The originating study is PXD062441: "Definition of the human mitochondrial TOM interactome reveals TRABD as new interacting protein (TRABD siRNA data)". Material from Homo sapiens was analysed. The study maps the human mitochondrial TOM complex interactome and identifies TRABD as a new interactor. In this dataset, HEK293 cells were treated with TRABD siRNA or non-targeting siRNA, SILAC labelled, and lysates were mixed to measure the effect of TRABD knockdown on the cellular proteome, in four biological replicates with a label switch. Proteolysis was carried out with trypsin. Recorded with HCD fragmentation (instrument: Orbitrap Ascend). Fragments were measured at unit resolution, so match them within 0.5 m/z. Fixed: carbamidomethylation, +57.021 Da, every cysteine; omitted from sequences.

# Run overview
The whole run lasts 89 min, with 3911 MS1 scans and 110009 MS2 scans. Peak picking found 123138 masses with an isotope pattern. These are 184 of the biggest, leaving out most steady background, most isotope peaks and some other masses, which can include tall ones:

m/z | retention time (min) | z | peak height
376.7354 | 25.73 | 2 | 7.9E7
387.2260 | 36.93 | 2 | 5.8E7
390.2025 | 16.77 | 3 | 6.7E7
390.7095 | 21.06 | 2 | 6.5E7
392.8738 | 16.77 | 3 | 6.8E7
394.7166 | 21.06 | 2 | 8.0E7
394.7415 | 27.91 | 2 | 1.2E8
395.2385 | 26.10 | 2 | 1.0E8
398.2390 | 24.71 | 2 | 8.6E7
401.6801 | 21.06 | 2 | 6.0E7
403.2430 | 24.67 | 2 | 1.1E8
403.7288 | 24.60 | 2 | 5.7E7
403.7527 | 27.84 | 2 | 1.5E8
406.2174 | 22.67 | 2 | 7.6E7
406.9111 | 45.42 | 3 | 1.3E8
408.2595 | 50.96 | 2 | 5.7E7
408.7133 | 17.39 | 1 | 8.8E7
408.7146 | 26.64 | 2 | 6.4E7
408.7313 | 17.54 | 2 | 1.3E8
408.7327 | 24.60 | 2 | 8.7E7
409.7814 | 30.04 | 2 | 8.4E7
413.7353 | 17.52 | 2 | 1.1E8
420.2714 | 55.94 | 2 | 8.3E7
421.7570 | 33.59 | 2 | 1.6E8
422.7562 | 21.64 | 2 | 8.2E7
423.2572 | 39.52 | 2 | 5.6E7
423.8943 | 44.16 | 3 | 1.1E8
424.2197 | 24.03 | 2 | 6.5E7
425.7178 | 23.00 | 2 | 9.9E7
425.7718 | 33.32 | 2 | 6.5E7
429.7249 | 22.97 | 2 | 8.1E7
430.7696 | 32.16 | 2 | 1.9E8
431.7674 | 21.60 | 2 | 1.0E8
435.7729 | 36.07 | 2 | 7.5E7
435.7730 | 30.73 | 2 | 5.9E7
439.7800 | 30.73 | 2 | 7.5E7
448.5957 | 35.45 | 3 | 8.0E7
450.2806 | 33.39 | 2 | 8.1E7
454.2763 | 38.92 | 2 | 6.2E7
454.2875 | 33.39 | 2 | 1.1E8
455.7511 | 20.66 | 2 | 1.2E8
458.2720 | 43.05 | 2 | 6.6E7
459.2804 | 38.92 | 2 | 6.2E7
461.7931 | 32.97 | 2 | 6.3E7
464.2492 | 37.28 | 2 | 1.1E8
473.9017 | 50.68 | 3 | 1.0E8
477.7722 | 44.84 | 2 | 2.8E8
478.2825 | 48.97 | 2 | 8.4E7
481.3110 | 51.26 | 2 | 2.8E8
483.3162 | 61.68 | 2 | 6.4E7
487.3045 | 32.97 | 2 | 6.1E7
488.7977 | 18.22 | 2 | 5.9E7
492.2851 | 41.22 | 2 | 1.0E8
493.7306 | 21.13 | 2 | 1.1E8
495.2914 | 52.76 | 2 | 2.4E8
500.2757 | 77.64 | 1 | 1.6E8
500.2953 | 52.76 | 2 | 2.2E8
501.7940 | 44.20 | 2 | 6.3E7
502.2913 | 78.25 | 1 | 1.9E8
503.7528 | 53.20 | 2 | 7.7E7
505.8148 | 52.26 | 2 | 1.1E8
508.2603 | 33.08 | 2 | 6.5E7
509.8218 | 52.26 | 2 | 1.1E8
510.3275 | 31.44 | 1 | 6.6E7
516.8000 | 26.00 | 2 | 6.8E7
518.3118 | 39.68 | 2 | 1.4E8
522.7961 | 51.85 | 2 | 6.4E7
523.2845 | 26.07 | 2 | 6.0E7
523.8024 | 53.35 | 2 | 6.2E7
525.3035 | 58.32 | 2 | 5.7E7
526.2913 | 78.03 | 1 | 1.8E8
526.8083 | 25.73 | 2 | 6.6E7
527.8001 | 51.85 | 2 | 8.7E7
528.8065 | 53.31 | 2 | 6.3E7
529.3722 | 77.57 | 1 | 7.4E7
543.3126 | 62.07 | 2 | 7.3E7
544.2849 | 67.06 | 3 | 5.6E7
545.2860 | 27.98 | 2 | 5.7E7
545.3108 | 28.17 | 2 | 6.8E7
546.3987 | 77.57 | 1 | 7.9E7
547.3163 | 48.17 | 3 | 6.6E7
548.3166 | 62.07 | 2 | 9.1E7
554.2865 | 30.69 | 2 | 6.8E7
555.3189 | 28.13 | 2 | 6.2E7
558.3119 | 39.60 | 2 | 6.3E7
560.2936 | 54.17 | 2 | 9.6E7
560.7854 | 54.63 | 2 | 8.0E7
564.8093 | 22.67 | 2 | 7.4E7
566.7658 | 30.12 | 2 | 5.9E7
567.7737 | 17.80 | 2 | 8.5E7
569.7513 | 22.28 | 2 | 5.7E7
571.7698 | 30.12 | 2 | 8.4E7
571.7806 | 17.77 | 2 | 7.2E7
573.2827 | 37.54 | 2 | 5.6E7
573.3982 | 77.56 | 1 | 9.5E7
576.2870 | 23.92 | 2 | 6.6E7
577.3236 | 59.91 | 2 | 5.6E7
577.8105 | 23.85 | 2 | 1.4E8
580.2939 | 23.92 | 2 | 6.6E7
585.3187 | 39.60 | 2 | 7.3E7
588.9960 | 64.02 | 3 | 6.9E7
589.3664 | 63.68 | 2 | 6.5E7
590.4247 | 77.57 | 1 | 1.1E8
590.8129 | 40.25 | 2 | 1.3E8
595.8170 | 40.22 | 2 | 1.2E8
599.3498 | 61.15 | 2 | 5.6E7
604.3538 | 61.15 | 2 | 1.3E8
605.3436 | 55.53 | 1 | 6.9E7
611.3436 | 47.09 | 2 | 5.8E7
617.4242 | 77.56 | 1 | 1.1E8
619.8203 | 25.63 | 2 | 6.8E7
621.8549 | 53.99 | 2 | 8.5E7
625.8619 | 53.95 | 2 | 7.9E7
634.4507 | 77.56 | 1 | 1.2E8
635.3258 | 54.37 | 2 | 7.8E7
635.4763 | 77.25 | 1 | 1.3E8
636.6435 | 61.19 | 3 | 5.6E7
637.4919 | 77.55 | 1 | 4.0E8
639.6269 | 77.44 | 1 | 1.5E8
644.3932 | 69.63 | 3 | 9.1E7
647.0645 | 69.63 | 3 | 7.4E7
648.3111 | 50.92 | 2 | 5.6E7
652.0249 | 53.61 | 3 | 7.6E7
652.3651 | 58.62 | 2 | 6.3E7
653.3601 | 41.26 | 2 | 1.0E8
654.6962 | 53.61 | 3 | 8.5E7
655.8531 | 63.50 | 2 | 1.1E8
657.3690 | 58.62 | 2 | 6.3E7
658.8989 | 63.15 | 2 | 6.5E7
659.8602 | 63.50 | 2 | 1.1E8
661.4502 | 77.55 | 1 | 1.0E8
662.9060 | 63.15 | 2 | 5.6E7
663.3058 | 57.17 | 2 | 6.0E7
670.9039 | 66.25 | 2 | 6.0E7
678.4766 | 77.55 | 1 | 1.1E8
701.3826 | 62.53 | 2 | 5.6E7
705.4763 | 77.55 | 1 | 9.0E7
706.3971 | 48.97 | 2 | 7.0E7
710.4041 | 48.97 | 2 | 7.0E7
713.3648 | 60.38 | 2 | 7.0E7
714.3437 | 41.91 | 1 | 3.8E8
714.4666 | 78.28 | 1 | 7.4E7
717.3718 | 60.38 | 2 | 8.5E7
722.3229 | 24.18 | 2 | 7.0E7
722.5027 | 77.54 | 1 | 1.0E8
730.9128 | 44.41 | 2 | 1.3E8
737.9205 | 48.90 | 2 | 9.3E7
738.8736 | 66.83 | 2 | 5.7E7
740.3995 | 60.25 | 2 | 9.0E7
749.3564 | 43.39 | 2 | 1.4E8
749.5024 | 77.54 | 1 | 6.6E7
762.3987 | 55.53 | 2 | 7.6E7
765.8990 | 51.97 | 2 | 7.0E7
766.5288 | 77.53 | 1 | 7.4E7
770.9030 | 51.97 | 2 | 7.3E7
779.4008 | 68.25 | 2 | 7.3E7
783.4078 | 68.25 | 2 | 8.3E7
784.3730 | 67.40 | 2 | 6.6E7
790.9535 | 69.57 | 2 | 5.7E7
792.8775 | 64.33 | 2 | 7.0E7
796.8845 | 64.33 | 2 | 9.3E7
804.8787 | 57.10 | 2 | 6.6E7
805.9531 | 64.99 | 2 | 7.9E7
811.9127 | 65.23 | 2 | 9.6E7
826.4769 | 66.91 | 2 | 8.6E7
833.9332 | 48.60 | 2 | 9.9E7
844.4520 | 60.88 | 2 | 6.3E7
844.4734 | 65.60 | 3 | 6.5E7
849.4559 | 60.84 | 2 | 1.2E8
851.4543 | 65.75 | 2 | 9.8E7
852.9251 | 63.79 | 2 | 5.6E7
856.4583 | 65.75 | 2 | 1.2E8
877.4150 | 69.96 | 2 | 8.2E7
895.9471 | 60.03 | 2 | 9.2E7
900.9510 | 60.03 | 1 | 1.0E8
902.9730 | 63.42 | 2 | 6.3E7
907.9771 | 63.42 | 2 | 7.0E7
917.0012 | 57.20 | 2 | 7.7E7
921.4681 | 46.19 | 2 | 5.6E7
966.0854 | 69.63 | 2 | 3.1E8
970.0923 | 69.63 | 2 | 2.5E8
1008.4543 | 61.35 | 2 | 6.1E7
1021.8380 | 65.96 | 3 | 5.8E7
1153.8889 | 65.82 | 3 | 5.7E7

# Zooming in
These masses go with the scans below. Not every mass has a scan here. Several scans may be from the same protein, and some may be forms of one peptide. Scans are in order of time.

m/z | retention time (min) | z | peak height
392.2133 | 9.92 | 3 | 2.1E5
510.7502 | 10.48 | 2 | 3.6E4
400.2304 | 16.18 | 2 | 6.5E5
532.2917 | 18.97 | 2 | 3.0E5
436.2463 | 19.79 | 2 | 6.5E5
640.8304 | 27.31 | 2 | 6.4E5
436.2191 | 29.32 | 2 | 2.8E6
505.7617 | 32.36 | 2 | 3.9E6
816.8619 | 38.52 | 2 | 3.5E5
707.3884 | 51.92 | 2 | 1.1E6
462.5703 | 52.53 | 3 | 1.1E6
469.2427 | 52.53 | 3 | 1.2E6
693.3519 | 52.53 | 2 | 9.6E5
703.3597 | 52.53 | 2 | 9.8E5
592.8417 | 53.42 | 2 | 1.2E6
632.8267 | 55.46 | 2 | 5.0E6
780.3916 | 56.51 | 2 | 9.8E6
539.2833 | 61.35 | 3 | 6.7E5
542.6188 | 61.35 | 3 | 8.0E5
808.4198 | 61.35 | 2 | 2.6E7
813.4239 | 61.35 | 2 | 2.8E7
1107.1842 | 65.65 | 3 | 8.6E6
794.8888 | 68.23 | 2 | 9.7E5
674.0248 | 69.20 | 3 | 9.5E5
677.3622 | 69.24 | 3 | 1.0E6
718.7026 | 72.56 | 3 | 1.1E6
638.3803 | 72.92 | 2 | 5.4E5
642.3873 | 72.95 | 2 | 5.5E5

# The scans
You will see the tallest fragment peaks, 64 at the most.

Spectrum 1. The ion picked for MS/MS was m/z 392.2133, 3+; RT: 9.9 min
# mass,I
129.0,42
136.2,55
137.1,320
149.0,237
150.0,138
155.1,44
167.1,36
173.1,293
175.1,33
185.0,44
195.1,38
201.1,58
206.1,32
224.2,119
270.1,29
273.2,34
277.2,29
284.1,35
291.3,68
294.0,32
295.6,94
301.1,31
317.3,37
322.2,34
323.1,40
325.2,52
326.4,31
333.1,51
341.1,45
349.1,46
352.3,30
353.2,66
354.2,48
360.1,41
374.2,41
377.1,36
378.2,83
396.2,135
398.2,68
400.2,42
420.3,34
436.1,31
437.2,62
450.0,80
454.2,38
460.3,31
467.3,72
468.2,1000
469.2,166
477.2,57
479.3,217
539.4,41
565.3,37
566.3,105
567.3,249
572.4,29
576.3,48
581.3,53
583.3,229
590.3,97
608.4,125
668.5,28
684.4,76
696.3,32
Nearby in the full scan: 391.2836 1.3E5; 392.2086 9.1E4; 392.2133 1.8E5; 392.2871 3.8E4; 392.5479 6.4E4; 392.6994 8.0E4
First choice: R[Label:13C(6)15N(4)]GEDVETSK[Label:13C(6)15N(2)]K[Label:13C(6)15N(2)] - near certain
Protein: Endothelial differentiation-related factor 1 (EDF1, O60869)
Interpreted peaks: 155.1: y1, 291.3: y2, 378.2: y3, 479.3: y4, 608.4: y5, 224.2: b2, 353.2: b3, 468.2: b4, 567.3: b5, 284.1: b5++, 696.3: b6, 137.1: y1-H2O, 590.3: y5-H2O, 206.1: b2-H2O, 325.2: a3, 469.2: b4 iso1

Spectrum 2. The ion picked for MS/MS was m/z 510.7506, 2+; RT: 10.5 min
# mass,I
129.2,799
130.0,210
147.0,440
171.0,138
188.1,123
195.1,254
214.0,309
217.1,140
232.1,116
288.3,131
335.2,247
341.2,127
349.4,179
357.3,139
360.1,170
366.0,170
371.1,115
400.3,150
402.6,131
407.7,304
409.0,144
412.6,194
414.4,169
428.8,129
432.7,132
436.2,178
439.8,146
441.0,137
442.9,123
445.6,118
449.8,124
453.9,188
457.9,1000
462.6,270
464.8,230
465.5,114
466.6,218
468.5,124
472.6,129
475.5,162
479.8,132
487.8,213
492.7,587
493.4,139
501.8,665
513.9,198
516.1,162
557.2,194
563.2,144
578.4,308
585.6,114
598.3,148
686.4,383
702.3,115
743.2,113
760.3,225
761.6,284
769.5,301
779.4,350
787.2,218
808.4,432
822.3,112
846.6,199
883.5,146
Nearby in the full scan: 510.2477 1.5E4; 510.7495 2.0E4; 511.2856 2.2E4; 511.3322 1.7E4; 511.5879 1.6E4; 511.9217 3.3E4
First choice: RGEDVETSK - near certain
Protein: Endothelial differentiation-related factor 1 (EDF1, O60869)
Interpreted peaks: 147.0: y1, 335.2: y3, 563.2: y5, 432.7: y8++, 214.0: b2, 557.2: b5, 686.4: b6, 787.2: b7, 129.2: a1 or y1-H2O, 501.8: prec-H2O++

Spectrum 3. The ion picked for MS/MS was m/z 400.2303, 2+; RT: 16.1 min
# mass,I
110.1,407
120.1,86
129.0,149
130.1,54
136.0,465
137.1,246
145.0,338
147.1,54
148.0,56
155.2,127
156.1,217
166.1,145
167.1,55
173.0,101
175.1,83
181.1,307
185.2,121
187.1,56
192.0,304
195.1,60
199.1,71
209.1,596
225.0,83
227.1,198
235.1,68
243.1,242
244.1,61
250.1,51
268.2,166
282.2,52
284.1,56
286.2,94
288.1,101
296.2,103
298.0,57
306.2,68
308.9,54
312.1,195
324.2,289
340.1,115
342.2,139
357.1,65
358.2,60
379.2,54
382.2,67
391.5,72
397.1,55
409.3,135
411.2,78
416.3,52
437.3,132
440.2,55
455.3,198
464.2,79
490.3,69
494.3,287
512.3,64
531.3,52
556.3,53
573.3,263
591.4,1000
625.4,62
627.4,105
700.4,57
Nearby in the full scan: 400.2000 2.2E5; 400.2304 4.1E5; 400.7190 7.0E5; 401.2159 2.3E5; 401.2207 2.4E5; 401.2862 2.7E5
First choice: AHPPELK[Label:13C(6)15N(2)] - near certain
Protein: Putative small nuclear ribonucleoprotein G-like protein 15 (SNRPGP15, A8MWD9) (or a close relative)
Interpreted peaks: 155.2: y1, 268.2: y2, 494.3: y4, 591.4: y5, 296.2: y5++, 209.1: b2, 306.2: b3, 250.1: y2-H2O, 379.2: y3-H2O, 288.1: b3-H2O, 627.4: b6-H2O, 181.1: a2, 110.1: imm. H

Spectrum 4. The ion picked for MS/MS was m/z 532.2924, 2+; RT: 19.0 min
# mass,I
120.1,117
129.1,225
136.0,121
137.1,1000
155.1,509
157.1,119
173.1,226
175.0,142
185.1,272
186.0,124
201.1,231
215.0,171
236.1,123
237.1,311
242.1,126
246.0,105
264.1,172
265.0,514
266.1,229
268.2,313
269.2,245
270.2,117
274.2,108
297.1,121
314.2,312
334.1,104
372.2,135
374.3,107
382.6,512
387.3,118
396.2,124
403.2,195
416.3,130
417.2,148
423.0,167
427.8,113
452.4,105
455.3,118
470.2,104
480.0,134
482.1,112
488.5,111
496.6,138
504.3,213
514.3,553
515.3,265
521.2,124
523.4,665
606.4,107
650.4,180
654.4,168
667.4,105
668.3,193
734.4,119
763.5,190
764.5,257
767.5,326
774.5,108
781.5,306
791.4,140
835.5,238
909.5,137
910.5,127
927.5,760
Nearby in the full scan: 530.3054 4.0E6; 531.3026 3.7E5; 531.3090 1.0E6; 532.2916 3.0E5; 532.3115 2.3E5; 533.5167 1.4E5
First choice: K[Label:13C(6)15N(2)]CLEELQK[Label:13C(6)15N(2)] - near certain
Protein: Proteasome subunit beta type-2 (PSMB2, P49721)
Interpreted peaks: 155.1: y1, 396.2: y3, 654.4: y5, 767.5: y6, 927.5: y7, 297.1: b2, 668.3: b5, 781.5: b6, 909.5: b7, 137.1: y1-H2O, 521.2: b4-H2O, 650.4: b5-H2O, 523.4: prec-H2O++

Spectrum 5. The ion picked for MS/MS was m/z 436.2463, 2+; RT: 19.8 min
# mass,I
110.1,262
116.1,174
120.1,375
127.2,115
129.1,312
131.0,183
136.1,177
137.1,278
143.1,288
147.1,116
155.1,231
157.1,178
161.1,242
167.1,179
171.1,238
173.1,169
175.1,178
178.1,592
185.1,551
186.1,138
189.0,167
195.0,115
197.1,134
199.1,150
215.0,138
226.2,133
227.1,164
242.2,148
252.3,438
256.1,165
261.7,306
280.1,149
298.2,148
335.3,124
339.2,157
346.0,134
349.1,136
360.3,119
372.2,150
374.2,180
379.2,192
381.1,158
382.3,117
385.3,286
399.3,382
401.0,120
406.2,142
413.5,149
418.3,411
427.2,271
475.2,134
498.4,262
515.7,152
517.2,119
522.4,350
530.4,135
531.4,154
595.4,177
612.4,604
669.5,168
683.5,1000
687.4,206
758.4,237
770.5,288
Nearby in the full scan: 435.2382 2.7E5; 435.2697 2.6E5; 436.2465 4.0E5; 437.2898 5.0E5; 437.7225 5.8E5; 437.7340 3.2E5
First choice: TSANVTIR[Label:13C(6)15N(4)] - near certain
Protein: Cytoskeleton-associated protein 2 (CKAP2, Q8WWK9)
Interpreted peaks: 185.1: y1, 298.2: y2, 399.3: y3, 498.4: y4, 612.4: y5, 683.5: y6, 770.5: y7, 189.0: b2, 374.2: b4, 687.4: b7, 167.1: y1-H2O, 595.4: y5-NH3, 171.1: b2-H2O, 242.2: b3-H2O, 161.1: a2, 427.2: prec-H2O++

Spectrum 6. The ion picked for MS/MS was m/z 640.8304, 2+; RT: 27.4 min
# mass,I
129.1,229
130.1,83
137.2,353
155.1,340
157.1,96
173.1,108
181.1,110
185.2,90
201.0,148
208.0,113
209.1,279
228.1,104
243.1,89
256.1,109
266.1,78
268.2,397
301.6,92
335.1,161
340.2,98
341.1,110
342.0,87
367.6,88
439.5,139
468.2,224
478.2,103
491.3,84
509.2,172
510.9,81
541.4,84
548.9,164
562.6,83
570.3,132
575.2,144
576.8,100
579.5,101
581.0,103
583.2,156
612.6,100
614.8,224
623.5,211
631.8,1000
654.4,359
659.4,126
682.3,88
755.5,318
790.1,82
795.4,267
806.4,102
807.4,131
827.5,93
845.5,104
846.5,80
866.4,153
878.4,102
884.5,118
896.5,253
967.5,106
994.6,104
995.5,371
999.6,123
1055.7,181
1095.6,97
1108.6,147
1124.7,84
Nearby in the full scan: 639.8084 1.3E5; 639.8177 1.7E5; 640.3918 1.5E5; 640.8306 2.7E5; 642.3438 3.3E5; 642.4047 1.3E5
First choice: QPGNETADTVLK[Label:13C(6)15N(2)] - near certain
Protein: Prefoldin subunit 3 (VBP1, P61758)
Interpreted peaks: 155.1: y1, 268.2: y2, 468.2: y4, 583.2: y5, 654.4: y6, 755.5: y7, 884.5: y8, 1055.7: y10, 576.8: y11++, 137.2: y1-H2O, 208.0: b2-H2O, 209.1: b2-NH3, 266.1: b3-NH3, 509.2: b5-NH3, 795.4: b8-H2O, 896.5: b9-H2O, 995.5: b10-H2O, 1108.6: b11-H2O, 631.8: prec-H2O++

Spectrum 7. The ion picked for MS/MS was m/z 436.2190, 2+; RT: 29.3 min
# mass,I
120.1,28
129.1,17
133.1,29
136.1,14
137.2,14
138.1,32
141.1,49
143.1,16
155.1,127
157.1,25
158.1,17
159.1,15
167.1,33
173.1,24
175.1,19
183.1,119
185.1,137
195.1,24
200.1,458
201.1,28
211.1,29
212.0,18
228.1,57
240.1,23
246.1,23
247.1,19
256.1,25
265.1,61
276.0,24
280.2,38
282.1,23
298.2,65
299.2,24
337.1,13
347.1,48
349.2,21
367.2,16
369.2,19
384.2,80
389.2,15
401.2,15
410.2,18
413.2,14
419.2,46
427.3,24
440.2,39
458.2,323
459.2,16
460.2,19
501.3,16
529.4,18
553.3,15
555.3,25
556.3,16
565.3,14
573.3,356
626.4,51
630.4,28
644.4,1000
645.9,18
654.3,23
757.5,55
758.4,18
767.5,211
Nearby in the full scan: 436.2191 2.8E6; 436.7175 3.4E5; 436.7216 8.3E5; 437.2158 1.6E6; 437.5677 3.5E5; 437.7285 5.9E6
First choice: NLADCLR[Label:13C(6)15N(4)] - near certain
Protein: Proteasome subunit beta type-2 (PSMB2, P49721)
Interpreted peaks: 185.1: y1, 298.2: y2, 458.2: y3, 573.3: y4, 644.4: y5, 757.5: y6, 228.1: b2, 299.2: b3, 167.1: y1-H2O, 280.2: y2-H2O, 440.2: y3-H2O, 555.3: y4-H2O, 626.4: y5-H2O, 211.1: b2-NH3, 282.1: b3-NH3, 200.1: a2, 427.3: prec-H2O++, 459.2: y3 iso1, 758.4: y6 iso1

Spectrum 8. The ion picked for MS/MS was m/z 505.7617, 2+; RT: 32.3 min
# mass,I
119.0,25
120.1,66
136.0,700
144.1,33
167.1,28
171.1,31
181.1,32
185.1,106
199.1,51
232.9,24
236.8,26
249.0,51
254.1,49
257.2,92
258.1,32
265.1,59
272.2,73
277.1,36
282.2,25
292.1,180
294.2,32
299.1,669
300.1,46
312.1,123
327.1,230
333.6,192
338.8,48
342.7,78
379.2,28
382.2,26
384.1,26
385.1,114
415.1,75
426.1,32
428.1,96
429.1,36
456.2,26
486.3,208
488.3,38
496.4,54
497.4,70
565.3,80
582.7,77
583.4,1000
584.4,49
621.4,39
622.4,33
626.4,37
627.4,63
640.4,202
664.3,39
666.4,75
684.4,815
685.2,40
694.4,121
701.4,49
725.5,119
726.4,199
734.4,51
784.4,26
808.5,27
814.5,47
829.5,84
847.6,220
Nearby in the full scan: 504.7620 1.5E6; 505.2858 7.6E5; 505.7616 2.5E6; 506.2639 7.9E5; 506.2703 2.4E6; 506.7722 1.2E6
First choice: YYTPTISR[Label:13C(6)15N(4)] - near certain
Protein: Proteasome subunit beta type-2 (PSMB2, P49721)
Interpreted peaks: 185.1: y1, 272.2: y2, 385.1: y3, 486.3: y4, 583.4: y5, 292.1: y5++, 684.4: y6, 342.7: y6++, 847.6: y7, 327.1: b2, 428.1: b3, 626.4: b5, 167.1: y1-H2O, 254.1: y2-H2O, 565.3: y5-H2O, 666.4: y6-H2O, 333.6: y6-H2O++, 829.5: y7-H2O, 299.1: a2, 429.1: b3 iso1, 584.4: y5 iso1

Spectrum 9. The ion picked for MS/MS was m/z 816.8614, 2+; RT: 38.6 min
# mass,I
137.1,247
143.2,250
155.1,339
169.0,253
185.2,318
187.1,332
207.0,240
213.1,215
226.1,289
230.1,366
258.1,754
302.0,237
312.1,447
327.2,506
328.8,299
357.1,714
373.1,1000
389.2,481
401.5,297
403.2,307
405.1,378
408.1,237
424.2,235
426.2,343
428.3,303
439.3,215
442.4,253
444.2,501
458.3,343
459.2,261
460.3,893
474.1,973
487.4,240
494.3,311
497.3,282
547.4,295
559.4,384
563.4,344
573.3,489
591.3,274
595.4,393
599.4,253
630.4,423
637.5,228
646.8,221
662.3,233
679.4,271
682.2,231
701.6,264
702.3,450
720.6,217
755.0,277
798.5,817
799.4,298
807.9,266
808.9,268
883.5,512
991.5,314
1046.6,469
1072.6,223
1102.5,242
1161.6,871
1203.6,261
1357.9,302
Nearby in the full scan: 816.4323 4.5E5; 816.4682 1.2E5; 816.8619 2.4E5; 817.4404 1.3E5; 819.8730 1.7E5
First choice: CDPVDYSNSPEALR[Label:13C(6)15N(4)] - near certain
Protein: Very long chain fatty acid elongase 1 (ELOVL1, Q9BW60)
Interpreted peaks: 185.2: y1, 595.4: y5, 883.5: y8, 442.4: y8++, 1046.6: y9, 1161.6: y10, 1357.9: y12, 679.4: y12++, 373.1: b3, 258.1: b2-H2O, 444.2: a4, 807.9: prec-H2O++

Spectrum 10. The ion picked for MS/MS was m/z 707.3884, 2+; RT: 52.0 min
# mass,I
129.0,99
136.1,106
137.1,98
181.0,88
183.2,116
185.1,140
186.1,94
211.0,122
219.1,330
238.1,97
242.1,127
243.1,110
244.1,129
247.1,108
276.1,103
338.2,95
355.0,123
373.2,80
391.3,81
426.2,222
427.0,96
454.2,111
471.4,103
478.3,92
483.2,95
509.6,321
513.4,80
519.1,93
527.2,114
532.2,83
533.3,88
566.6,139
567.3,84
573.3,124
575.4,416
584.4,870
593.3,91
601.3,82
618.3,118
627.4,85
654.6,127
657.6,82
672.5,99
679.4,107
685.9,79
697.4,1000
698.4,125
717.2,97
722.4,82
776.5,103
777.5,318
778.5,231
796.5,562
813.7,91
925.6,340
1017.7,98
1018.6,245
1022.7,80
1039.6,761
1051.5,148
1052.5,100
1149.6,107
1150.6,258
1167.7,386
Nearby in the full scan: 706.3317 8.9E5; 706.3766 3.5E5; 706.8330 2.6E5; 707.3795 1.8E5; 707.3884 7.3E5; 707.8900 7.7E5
First choice: VFQNEVLGTLQR[Label:13C(6)15N(4)] - near certain
Protein: Translation initiation factor eIF2B subunit epsilon (EIF2B5, Q13144)
Interpreted peaks: 185.1: y1, 426.2: y3, 527.2: y4, 584.4: y5, 697.4: y6, 796.5: y7, 925.6: y8, 1039.6: y9, 1167.7: y10, 247.1: b2, 618.3: b5, 567.3: y5-NH3, 1149.6: y10-H2O, 1150.6: y10-NH3, 575.4: y10-H2O++, 601.3: b5-NH3, 219.1: a2

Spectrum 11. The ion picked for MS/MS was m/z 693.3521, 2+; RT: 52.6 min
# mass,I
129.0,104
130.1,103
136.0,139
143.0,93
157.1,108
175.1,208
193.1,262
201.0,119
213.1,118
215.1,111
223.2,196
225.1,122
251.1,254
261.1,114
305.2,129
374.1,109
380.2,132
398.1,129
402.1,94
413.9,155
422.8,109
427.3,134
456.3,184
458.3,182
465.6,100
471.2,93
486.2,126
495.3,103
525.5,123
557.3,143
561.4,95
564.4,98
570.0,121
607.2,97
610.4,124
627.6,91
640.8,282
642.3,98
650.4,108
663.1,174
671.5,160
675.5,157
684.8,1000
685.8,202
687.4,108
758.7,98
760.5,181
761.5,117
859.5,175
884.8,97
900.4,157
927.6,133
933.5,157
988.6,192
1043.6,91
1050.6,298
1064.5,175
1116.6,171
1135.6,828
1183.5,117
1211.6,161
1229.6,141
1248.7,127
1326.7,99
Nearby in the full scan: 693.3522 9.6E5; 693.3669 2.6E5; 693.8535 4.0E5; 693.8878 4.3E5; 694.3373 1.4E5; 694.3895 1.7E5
First choice: RISEQFTAMFR - near certain
Protein: Tubulin beta chain (TUBB, P07437) (or a close relative)
Interpreted peaks: 175.1: y1, 900.4: y7, 1116.6: y9, 1229.6: y10, 486.2: b4, 933.5: b8, 1064.5: b9, 1211.6: b10, 157.1: y1-H2O, 458.3: a4 or b8-H2O++, 684.8: prec-H2O++

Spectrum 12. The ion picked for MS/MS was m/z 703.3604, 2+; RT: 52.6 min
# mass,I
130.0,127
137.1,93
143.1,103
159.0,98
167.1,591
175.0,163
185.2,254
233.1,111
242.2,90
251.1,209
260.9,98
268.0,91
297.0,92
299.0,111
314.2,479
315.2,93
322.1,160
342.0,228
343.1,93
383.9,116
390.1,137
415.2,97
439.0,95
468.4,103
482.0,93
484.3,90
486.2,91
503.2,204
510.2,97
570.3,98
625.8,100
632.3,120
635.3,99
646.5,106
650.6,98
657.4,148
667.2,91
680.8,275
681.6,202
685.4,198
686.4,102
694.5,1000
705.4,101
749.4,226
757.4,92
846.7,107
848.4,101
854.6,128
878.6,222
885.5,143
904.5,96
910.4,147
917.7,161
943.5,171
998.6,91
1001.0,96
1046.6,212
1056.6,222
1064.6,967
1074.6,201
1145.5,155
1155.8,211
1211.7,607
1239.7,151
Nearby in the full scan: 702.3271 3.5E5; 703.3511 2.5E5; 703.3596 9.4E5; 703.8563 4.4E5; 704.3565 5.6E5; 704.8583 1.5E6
First choice: R[Label:13C(6)15N(4)]ISEQFTAMFR[Label:13C(6)15N(4)] - near certain
Protein: Tubulin beta chain (TUBB, P07437) (or a close relative)
Interpreted peaks: 185.2: y1, 635.3: y5, 910.4: y7, 1239.7: y10, 943.5: b8, 1074.6: b9, 167.1: y1-H2O, 314.2: y2-H2O, 854.6: b7-H2O, 1056.6: b9-H2O, 468.4: a4, 694.5: prec-H2O++

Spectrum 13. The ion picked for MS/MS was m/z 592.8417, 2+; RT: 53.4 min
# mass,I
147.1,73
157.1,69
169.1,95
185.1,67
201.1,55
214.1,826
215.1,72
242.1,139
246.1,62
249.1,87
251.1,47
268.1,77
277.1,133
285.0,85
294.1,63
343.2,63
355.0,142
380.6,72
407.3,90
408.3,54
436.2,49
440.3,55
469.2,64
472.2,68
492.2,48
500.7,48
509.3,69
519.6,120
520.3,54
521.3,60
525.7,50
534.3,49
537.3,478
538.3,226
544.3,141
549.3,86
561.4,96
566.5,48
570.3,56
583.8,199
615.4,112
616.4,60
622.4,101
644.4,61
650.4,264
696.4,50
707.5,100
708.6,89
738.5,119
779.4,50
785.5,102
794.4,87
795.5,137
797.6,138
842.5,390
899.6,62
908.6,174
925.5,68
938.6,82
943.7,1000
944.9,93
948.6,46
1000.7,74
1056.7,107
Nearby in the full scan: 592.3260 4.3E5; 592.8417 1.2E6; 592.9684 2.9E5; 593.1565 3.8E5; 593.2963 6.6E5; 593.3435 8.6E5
First choice: KIHTGEKPFK - toss-up / KLHTGEKPFK - toss-up
I/L variants: identical fragment masses.
Protein: Zinc finger protein 407 (ZNF407, Q9C0G0) (or a close relative)
Interpreted peaks under the best match: 147.1: y1, 294.1: y2, 943.7: y8, 1056.7: y9, 242.1: b2, 537.3: b5, 794.4: b7, 925.5: y8-H2O, 214.1: a2, 519.6: y4 or b5-H2O, 583.8: prec-H2O++, 538.3: b5 iso1

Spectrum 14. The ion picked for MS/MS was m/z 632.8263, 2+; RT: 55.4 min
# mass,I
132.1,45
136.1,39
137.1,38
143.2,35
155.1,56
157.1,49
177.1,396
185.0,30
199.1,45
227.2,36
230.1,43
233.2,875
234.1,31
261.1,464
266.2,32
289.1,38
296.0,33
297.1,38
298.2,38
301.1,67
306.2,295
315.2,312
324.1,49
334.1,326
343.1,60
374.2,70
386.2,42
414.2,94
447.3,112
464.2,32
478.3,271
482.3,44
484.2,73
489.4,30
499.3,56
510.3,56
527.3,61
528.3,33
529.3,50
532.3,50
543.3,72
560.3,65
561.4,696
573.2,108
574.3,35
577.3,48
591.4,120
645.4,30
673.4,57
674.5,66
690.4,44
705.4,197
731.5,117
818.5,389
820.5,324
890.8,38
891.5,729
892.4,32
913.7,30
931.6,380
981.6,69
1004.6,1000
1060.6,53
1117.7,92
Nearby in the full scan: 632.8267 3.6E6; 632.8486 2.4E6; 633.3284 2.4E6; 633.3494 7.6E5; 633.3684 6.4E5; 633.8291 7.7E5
First choice: FLLADNLYCK[Label:13C(6)15N(2)] - near certain
Protein: Prefoldin subunit 3 (VBP1, P61758)
Interpreted peaks: 155.1: y1, 315.2: y2, 478.3: y3, 591.4: y4, 705.4: y5, 820.5: y6, 891.5: y7, 1004.6: y8, 1117.7: y9, 261.1: b2, 374.2: b3, 560.3: b5, 674.5: b6, 297.1: y2-H2O, 298.2: y2-NH3, 573.2: y4-H2O, 233.2: a2, 136.1: imm. Y, 892.4: y7 iso1

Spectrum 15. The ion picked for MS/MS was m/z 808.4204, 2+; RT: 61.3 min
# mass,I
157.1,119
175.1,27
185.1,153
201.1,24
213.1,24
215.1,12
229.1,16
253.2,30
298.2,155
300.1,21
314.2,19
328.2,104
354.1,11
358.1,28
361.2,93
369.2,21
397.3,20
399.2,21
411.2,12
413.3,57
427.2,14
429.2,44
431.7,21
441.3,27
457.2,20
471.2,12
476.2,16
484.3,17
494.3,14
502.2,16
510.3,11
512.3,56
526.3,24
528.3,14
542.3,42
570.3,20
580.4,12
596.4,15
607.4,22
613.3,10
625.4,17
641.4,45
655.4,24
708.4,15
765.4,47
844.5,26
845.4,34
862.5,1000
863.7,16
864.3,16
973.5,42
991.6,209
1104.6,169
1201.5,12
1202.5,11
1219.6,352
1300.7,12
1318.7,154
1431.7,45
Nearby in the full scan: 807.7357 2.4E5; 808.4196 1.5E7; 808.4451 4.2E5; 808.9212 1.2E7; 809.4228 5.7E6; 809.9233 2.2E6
First choice: AILVDLEPGTMDSVR - near certain
Protein: Tubulin beta chain (TUBB, P07437) (or a close relative)
Interpreted peaks: 175.1: y1, 361.2: y3, 607.4: y5, 708.4: y6, 765.4: y7, 862.5: y8, 431.7: y8++, 1104.6: y10, 1219.6: y11, 1318.7: y12, 1431.7: y13, 185.1: b2, 298.2: b3, 397.3: b4, 512.3: b5, 625.4: b6, 844.5: y8-H2O, 845.4: y8-NH3, 973.5: y9-H2O, 1300.7: y12-H2O, 157.1: a2 or y1-H2O, 991.6: y9 or b10-H2O, 863.7: y8 iso1

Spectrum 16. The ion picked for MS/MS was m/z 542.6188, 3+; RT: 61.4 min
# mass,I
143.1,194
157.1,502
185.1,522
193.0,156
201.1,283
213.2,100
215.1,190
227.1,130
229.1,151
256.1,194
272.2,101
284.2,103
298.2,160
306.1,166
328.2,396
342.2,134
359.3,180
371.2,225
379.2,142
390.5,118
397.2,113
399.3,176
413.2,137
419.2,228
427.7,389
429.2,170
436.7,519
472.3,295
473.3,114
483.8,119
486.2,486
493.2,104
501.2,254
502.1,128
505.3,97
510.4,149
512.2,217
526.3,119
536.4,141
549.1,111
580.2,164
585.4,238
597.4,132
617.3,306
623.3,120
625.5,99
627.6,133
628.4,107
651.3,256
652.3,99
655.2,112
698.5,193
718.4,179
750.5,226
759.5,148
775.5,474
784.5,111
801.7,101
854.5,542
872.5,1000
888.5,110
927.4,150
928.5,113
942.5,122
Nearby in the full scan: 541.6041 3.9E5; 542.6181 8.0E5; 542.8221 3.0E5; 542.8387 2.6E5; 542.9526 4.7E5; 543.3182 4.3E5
Relative to scan 15, the neutral mass is about 10.01 Da heavier. Recurring here: scan 15's b3, b4, b5 and b6. Shifted by that mass: scan 15's y3 to 371.2, y5 to 617.3, y6 to 718.4, y7 to 775.5, y8 to 872.5.
First choice: AILVDLEPGTMDSVR[Label:13C(6)15N(4)] - near certain
Protein: Tubulin beta chain (TUBB, P07437) (or a close relative)
Interpreted peaks: 284.2: y2, 371.2: y3, 486.2: y4, 617.3: y5, 718.4: y6, 775.5: y7, 872.5: y8, 436.7: y8++, 501.2: y9++, 298.2: b3, 397.2: b4, 512.2: b5, 625.5: b6, 505.3: b10++, 157.1: a2, 185.1: y1 or b2, 379.2: b4-H2O or y7-H2O++

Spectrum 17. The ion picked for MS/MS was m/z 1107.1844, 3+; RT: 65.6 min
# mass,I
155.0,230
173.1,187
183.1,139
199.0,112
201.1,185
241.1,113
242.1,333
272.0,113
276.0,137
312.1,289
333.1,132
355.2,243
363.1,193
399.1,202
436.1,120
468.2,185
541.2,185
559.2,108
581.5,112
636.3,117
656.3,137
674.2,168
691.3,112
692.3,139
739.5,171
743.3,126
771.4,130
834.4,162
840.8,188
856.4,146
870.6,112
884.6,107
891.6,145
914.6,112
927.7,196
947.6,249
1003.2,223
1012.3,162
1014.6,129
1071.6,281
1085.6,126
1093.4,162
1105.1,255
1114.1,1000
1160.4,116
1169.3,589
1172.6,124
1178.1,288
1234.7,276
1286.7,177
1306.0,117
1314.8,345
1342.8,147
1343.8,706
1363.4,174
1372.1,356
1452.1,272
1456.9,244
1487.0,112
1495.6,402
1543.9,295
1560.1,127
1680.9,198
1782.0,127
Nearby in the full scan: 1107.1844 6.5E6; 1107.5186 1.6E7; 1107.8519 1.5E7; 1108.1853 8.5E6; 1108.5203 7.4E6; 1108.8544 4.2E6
First choice: EAESCDCLQGFQLTHSLGGGTGSGMGTLLISK[Label:13C(6)15N(2)] - toss-up / EAESCDCLQGFQLTHSLGGGTGSGMGTLLLSK[Label:13C(6)15N(2)] - toss-up
I/L variants: identical fragment masses.
Protein: Tubulin beta chain (TUBB, P07437) (or a close relative)
Interpreted peaks under the best match: 155.0: y1, 242.1: y2, 355.2: y3, 468.2: y4, 581.5: y5, 739.5: y7, 870.6: y8, 436.1: y8++, 927.7: y9, 1014.6: y10, 1071.6: y11, 1172.6: y12, 1286.7: y14, 1343.8: y15, 1456.9: y16, 1543.9: y17, 1680.9: y18, 1782.0: y19, 891.6: y19++, 1012.3: y21++, 1085.6: y22++, 1114.1: y23++, 743.3: y23+++, 1178.1: y24++, 1234.7: y25++, 1314.8: y26++, 1372.1: y27++, 1452.1: y28++, 1495.6: y29++, 1560.1: y30++, 201.1: b2, 692.3: b6, 1093.4: b9, 1003.2: y21-H2O++, 1169.3: y24-H2O++, 1363.4: y27-H2O++, 183.1: b2-H2O, 312.1: b3-H2O, 399.1: b4-H2O, 559.2: b5-H2O, 674.2: b6-H2O, 834.4: b7-H2O, 173.1: a2

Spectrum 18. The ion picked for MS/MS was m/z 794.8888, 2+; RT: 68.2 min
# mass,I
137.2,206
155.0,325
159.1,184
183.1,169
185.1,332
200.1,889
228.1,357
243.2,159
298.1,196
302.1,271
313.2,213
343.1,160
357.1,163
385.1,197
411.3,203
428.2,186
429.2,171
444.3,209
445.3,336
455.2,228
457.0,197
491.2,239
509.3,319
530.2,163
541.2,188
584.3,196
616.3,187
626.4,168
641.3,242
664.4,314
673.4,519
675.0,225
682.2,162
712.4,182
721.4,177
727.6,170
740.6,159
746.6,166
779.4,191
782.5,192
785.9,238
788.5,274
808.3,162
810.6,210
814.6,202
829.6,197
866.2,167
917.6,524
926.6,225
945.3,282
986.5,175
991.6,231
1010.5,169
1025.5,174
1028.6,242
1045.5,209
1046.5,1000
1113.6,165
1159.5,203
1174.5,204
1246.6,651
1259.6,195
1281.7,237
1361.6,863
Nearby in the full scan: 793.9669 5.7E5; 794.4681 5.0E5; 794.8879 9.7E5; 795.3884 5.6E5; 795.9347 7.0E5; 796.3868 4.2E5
First choice: NLDSLEEDLDFLR[Label:13C(6)15N(4)] - near certain
Protein: Prefoldin subunit 3 (VBP1, P61758)
Interpreted peaks: 185.1: y1, 298.1: y2, 445.3: y3, 673.4: y5, 788.5: y6, 917.6: y7, 1046.5: y8, 1159.5: y9, 1246.6: y10, 1361.6: y11, 228.1: b2, 343.1: b3, 200.1: a2, 785.9: prec-H2O++

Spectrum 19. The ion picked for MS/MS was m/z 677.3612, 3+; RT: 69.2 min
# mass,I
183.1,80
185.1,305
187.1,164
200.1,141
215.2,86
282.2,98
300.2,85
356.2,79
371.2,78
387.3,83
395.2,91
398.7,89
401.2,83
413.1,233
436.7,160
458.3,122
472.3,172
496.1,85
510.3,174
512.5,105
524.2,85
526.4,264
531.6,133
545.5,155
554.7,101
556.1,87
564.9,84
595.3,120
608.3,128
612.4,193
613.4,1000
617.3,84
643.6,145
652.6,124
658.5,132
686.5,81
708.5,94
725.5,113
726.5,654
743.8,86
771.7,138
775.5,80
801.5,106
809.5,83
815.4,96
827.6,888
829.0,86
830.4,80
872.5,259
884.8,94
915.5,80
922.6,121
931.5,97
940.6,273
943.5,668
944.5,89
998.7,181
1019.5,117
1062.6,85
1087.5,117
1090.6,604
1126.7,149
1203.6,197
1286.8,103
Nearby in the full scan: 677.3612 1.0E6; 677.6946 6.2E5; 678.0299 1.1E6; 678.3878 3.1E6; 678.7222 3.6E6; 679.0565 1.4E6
First choice: APFAAHGYGAFLTLSILDR[Label:13C(6)15N(4)] - near certain
Protein: Proteasome subunit beta type-2 (PSMB2, P49721)
Interpreted peaks: 185.1: y1, 300.2: y2, 526.4: y4, 613.4: y5, 726.5: y6, 827.6: y7, 940.6: y8, 608.3: y11++, 931.5: y17++, 387.3: b4, 458.3: b5, 595.3: b6, 815.4: b8, 872.5: b9, 436.7: b9++, 943.5: b10, 472.3: b10++, 1090.6: b11, 1203.6: b12, 282.2: y2-H2O, 708.5: y6-H2O, 809.5: b16++ or y7-H2O, 922.6: y8-H2O or y17-H2O++, 944.5: b10 iso1

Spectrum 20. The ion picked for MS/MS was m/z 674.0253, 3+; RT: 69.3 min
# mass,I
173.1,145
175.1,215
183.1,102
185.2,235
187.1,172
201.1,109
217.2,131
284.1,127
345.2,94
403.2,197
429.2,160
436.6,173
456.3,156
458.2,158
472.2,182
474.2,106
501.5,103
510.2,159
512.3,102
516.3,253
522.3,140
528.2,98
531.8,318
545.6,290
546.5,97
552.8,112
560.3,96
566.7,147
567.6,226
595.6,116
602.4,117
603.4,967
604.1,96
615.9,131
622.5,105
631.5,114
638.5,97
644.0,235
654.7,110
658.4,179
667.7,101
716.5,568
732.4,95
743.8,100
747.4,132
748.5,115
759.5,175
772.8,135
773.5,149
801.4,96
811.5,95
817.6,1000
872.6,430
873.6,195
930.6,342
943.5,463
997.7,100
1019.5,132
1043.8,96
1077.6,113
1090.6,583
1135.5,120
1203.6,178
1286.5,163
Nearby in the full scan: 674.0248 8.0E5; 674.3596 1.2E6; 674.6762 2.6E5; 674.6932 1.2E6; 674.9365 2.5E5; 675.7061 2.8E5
Against scan 19, the neutral mass is about 10.01 Da lighter. Recurring here: scan 19's b5, b9, b9++, b10, b10++, b11 and b12. Shifted by that mass: that scan's y1 to 175.1, y4 to 516.3, y5 to 603.4, y6 to 716.5, y7 to 817.6.
First choice: APFAAHGYGAFLTLSILDR - near certain
Protein: Proteasome subunit beta type-2 (PSMB2, P49721)
Interpreted peaks: 175.1: y1, 403.2: y3, 516.3: y4, 603.4: y5, 716.5: y6, 817.6: y7, 930.6: y8, 1077.6: y9, 458.2: b5, 872.6: b9, 436.6: b9++, 943.5: b10, 472.2: b10++, 1090.6: b11, 1203.6: b12, 602.4: b12++, 644.0: b13-H2O++, 545.6: y15+++ or b11++, 873.6: b9 iso1

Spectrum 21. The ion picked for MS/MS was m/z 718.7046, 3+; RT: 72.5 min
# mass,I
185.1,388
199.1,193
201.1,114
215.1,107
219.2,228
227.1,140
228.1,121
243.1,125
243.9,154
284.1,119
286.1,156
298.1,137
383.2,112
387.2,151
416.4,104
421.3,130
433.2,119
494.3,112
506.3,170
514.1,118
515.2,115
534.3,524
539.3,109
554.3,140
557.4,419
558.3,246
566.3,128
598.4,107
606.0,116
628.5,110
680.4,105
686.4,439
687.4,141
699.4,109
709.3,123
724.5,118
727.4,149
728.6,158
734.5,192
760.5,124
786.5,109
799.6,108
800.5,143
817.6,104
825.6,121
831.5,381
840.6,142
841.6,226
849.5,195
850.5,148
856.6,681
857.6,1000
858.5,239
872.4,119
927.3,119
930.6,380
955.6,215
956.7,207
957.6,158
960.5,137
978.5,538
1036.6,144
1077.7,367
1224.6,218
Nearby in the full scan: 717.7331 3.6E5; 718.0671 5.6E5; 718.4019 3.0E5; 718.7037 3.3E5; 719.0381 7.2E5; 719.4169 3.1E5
First choice: LHLGIPEAVFVEDVDSFMK[Label:13C(6)15N(2)] - near certain
Protein: Prefoldin subunit 3 (VBP1, P61758)
Interpreted peaks: 286.1: y2, 433.2: y3, 734.5: y6, 849.5: y7, 978.5: y8, 1224.6: y10, 421.3: b4, 534.3: b5, 831.5: b8, 416.4: b8++, 930.6: b9, 1077.7: b10, 960.5: y8-H2O, 539.3: y9++ or b10++, 760.5: b7 or b14++

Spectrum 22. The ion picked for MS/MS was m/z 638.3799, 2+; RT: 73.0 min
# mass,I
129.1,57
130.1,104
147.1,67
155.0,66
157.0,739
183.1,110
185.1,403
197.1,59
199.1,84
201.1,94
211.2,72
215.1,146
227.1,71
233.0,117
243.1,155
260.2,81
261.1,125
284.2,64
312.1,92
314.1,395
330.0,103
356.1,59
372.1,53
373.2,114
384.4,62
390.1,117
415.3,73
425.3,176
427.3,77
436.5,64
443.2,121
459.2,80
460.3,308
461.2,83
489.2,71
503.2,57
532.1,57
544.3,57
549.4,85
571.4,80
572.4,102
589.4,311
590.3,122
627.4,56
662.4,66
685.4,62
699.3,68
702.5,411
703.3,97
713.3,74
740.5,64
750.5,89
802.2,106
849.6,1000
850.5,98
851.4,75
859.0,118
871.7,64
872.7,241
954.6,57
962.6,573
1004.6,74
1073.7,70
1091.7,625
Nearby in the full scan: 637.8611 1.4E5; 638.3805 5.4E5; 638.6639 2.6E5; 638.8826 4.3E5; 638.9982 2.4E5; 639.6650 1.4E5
First choice: ALELFLESLLK - near certain
Protein: Dr1-associated corepressor (DRAP1, Q14919)
Interpreted peaks: 147.1: y1, 260.2: y2, 373.2: y3, 460.3: y4, 589.4: y5, 702.5: y6, 849.6: y7, 425.3: y7++, 962.6: y8, 1091.7: y9, 185.1: b2, 314.1: b3, 427.3: b4, 129.1: y1-H2O, 130.1: y1-NH3, 243.1: y2-NH3, 571.4: y5-H2O, 572.4: y5-NH3, 685.4: y6-NH3, 1073.7: y9-H2O, 157.0: a2, 461.2: y4 iso1, 590.3: y5 iso1, 703.3: y6 iso1, 850.5: y7 iso1

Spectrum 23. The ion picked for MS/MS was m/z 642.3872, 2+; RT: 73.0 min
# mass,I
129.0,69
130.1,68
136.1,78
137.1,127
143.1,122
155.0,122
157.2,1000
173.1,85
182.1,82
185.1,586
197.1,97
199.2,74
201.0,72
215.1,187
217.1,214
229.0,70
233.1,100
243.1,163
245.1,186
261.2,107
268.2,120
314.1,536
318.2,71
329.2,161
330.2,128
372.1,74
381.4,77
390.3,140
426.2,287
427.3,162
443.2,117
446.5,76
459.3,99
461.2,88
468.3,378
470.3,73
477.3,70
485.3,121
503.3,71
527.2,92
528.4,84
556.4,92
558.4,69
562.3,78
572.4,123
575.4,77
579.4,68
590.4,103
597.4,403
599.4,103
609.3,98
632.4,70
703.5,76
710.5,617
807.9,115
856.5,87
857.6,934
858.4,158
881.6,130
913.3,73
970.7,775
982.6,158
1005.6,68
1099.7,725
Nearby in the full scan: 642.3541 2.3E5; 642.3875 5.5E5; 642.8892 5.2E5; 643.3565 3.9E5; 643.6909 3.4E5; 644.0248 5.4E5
Relative to scan 22, this peptide measures about 8.01 Da heavier. Shared peaks include that scan's b2, b3 and b4. Shifted by that mass: that scan's y1 to 155.0, y2 to 268.2, y3 to 381.4, y4 to 468.3, y5 to 597.4.
First choice: ALELFLESLLK[Label:13C(6)15N(2)] - near certain
Protein: Dr1-associated corepressor (DRAP1, Q14919)
Interpreted peaks: 155.0: y1, 268.2: y2, 381.4: y3, 468.3: y4, 597.4: y5, 710.5: y6, 857.6: y7, 970.7: y8, 1099.7: y9, 185.1: b2, 314.1: b3, 427.3: b4, 137.1: y1-H2O, 579.4: y5-H2O, 556.4: b5-H2O, 157.2: a2, 858.4: y7 iso1

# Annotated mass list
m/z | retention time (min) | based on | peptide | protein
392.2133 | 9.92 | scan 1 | R[Label:13C(6)15N(4)]GEDVETSK[Label:13C(6)15N(2)]K[Label:13C(6)15N(2)] | EDF1
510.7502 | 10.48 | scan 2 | RGEDVETSK | EDF1
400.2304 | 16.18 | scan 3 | AHPPELK[Label:13C(6)15N(2)] | SNRPGP15 (or a close relative)
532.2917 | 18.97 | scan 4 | K[Label:13C(6)15N(2)]CLEELQK[Label:13C(6)15N(2)] | PSMB2
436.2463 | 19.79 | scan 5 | TSANVTIR[Label:13C(6)15N(4)] | CKAP2
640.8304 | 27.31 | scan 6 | QPGNETADTVLK[Label:13C(6)15N(2)] | VBP1
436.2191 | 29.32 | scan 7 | NLADCLR[Label:13C(6)15N(4)] | PSMB2
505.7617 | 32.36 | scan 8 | YYTPTISR[Label:13C(6)15N(4)] | PSMB2
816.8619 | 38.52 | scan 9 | CDPVDYSNSPEALR[Label:13C(6)15N(4)] | ELOVL1
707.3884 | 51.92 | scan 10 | VFQNEVLGTLQR[Label:13C(6)15N(4)] | EIF2B5
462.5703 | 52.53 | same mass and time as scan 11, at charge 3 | RISEQFTAMFR | TUBB (or a close relative)
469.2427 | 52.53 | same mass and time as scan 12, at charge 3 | R[Label:13C(6)15N(4)]ISEQFTAMFR[Label:13C(6)15N(4)] | TUBB (or a close relative)
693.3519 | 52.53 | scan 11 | RISEQFTAMFR | TUBB (or a close relative)
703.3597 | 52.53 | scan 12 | R[Label:13C(6)15N(4)]ISEQFTAMFR[Label:13C(6)15N(4)] | TUBB (or a close relative)
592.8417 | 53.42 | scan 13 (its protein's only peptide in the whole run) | KIHTGEKPFK (I or L uncertain) | ZNF407 (or a close relative) (rests on one peptide)
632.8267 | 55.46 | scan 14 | FLLADNLYCK[Label:13C(6)15N(2)] | VBP1
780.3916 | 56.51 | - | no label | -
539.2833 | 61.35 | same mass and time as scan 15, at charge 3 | AILVDLEPGTMDSVR | TUBB (or a close relative)
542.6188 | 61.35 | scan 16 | AILVDLEPGTMDSVR[Label:13C(6)15N(4)] | TUBB (or a close relative)
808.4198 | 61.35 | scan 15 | AILVDLEPGTMDSVR | TUBB (or a close relative)
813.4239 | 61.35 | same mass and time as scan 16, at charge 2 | AILVDLEPGTMDSVR[Label:13C(6)15N(4)] | TUBB (or a close relative)
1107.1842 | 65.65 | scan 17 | EAESCDCLQGFQLTHSLGGGTGSGMGTLLISK[Label:13C(6)15N(2)] (I or L uncertain) | TUBB (or a close relative)
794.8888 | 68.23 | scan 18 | NLDSLEEDLDFLR[Label:13C(6)15N(4)] | VBP1
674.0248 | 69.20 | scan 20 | APFAAHGYGAFLTLSILDR | PSMB2
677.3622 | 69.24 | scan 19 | APFAAHGYGAFLTLSILDR[Label:13C(6)15N(4)] | PSMB2
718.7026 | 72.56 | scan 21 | LHLGIPEAVFVEDVDSFMK[Label:13C(6)15N(2)] | VBP1
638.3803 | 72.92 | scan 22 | ALELFLESLLK | DRAP1
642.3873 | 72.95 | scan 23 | ALELFLESLLK[Label:13C(6)15N(2)] | DRAP1

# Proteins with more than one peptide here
- Scans 1 and 2: 2 peptides of Endothelial differentiation-related factor 1 (EDF1, O60869). These scans cover residues 34-43 of its 148 residues.
- Scans 4, 7, 8, 19 and 20: 4 peptides of Proteasome subunit beta type-2 (PSMB2, P49721). These scans cover residues 87-93, 127-153 and 162-169 of its 201 residues.
- Scans 6, 14, 18 and 21: 4 peptides of Prefoldin subunit 3 (VBP1, P61758). These scans cover residues 21-51, 105-114 and 154-166 of its 197 residues.
- Scans 11, 12, 15, 16 and 17: 3 peptides of Tubulin beta chain (TUBB, P07437). These scans cover residues 63-77, 123-154 and 380-390 of its 444 residues. Each could also come from a close relative.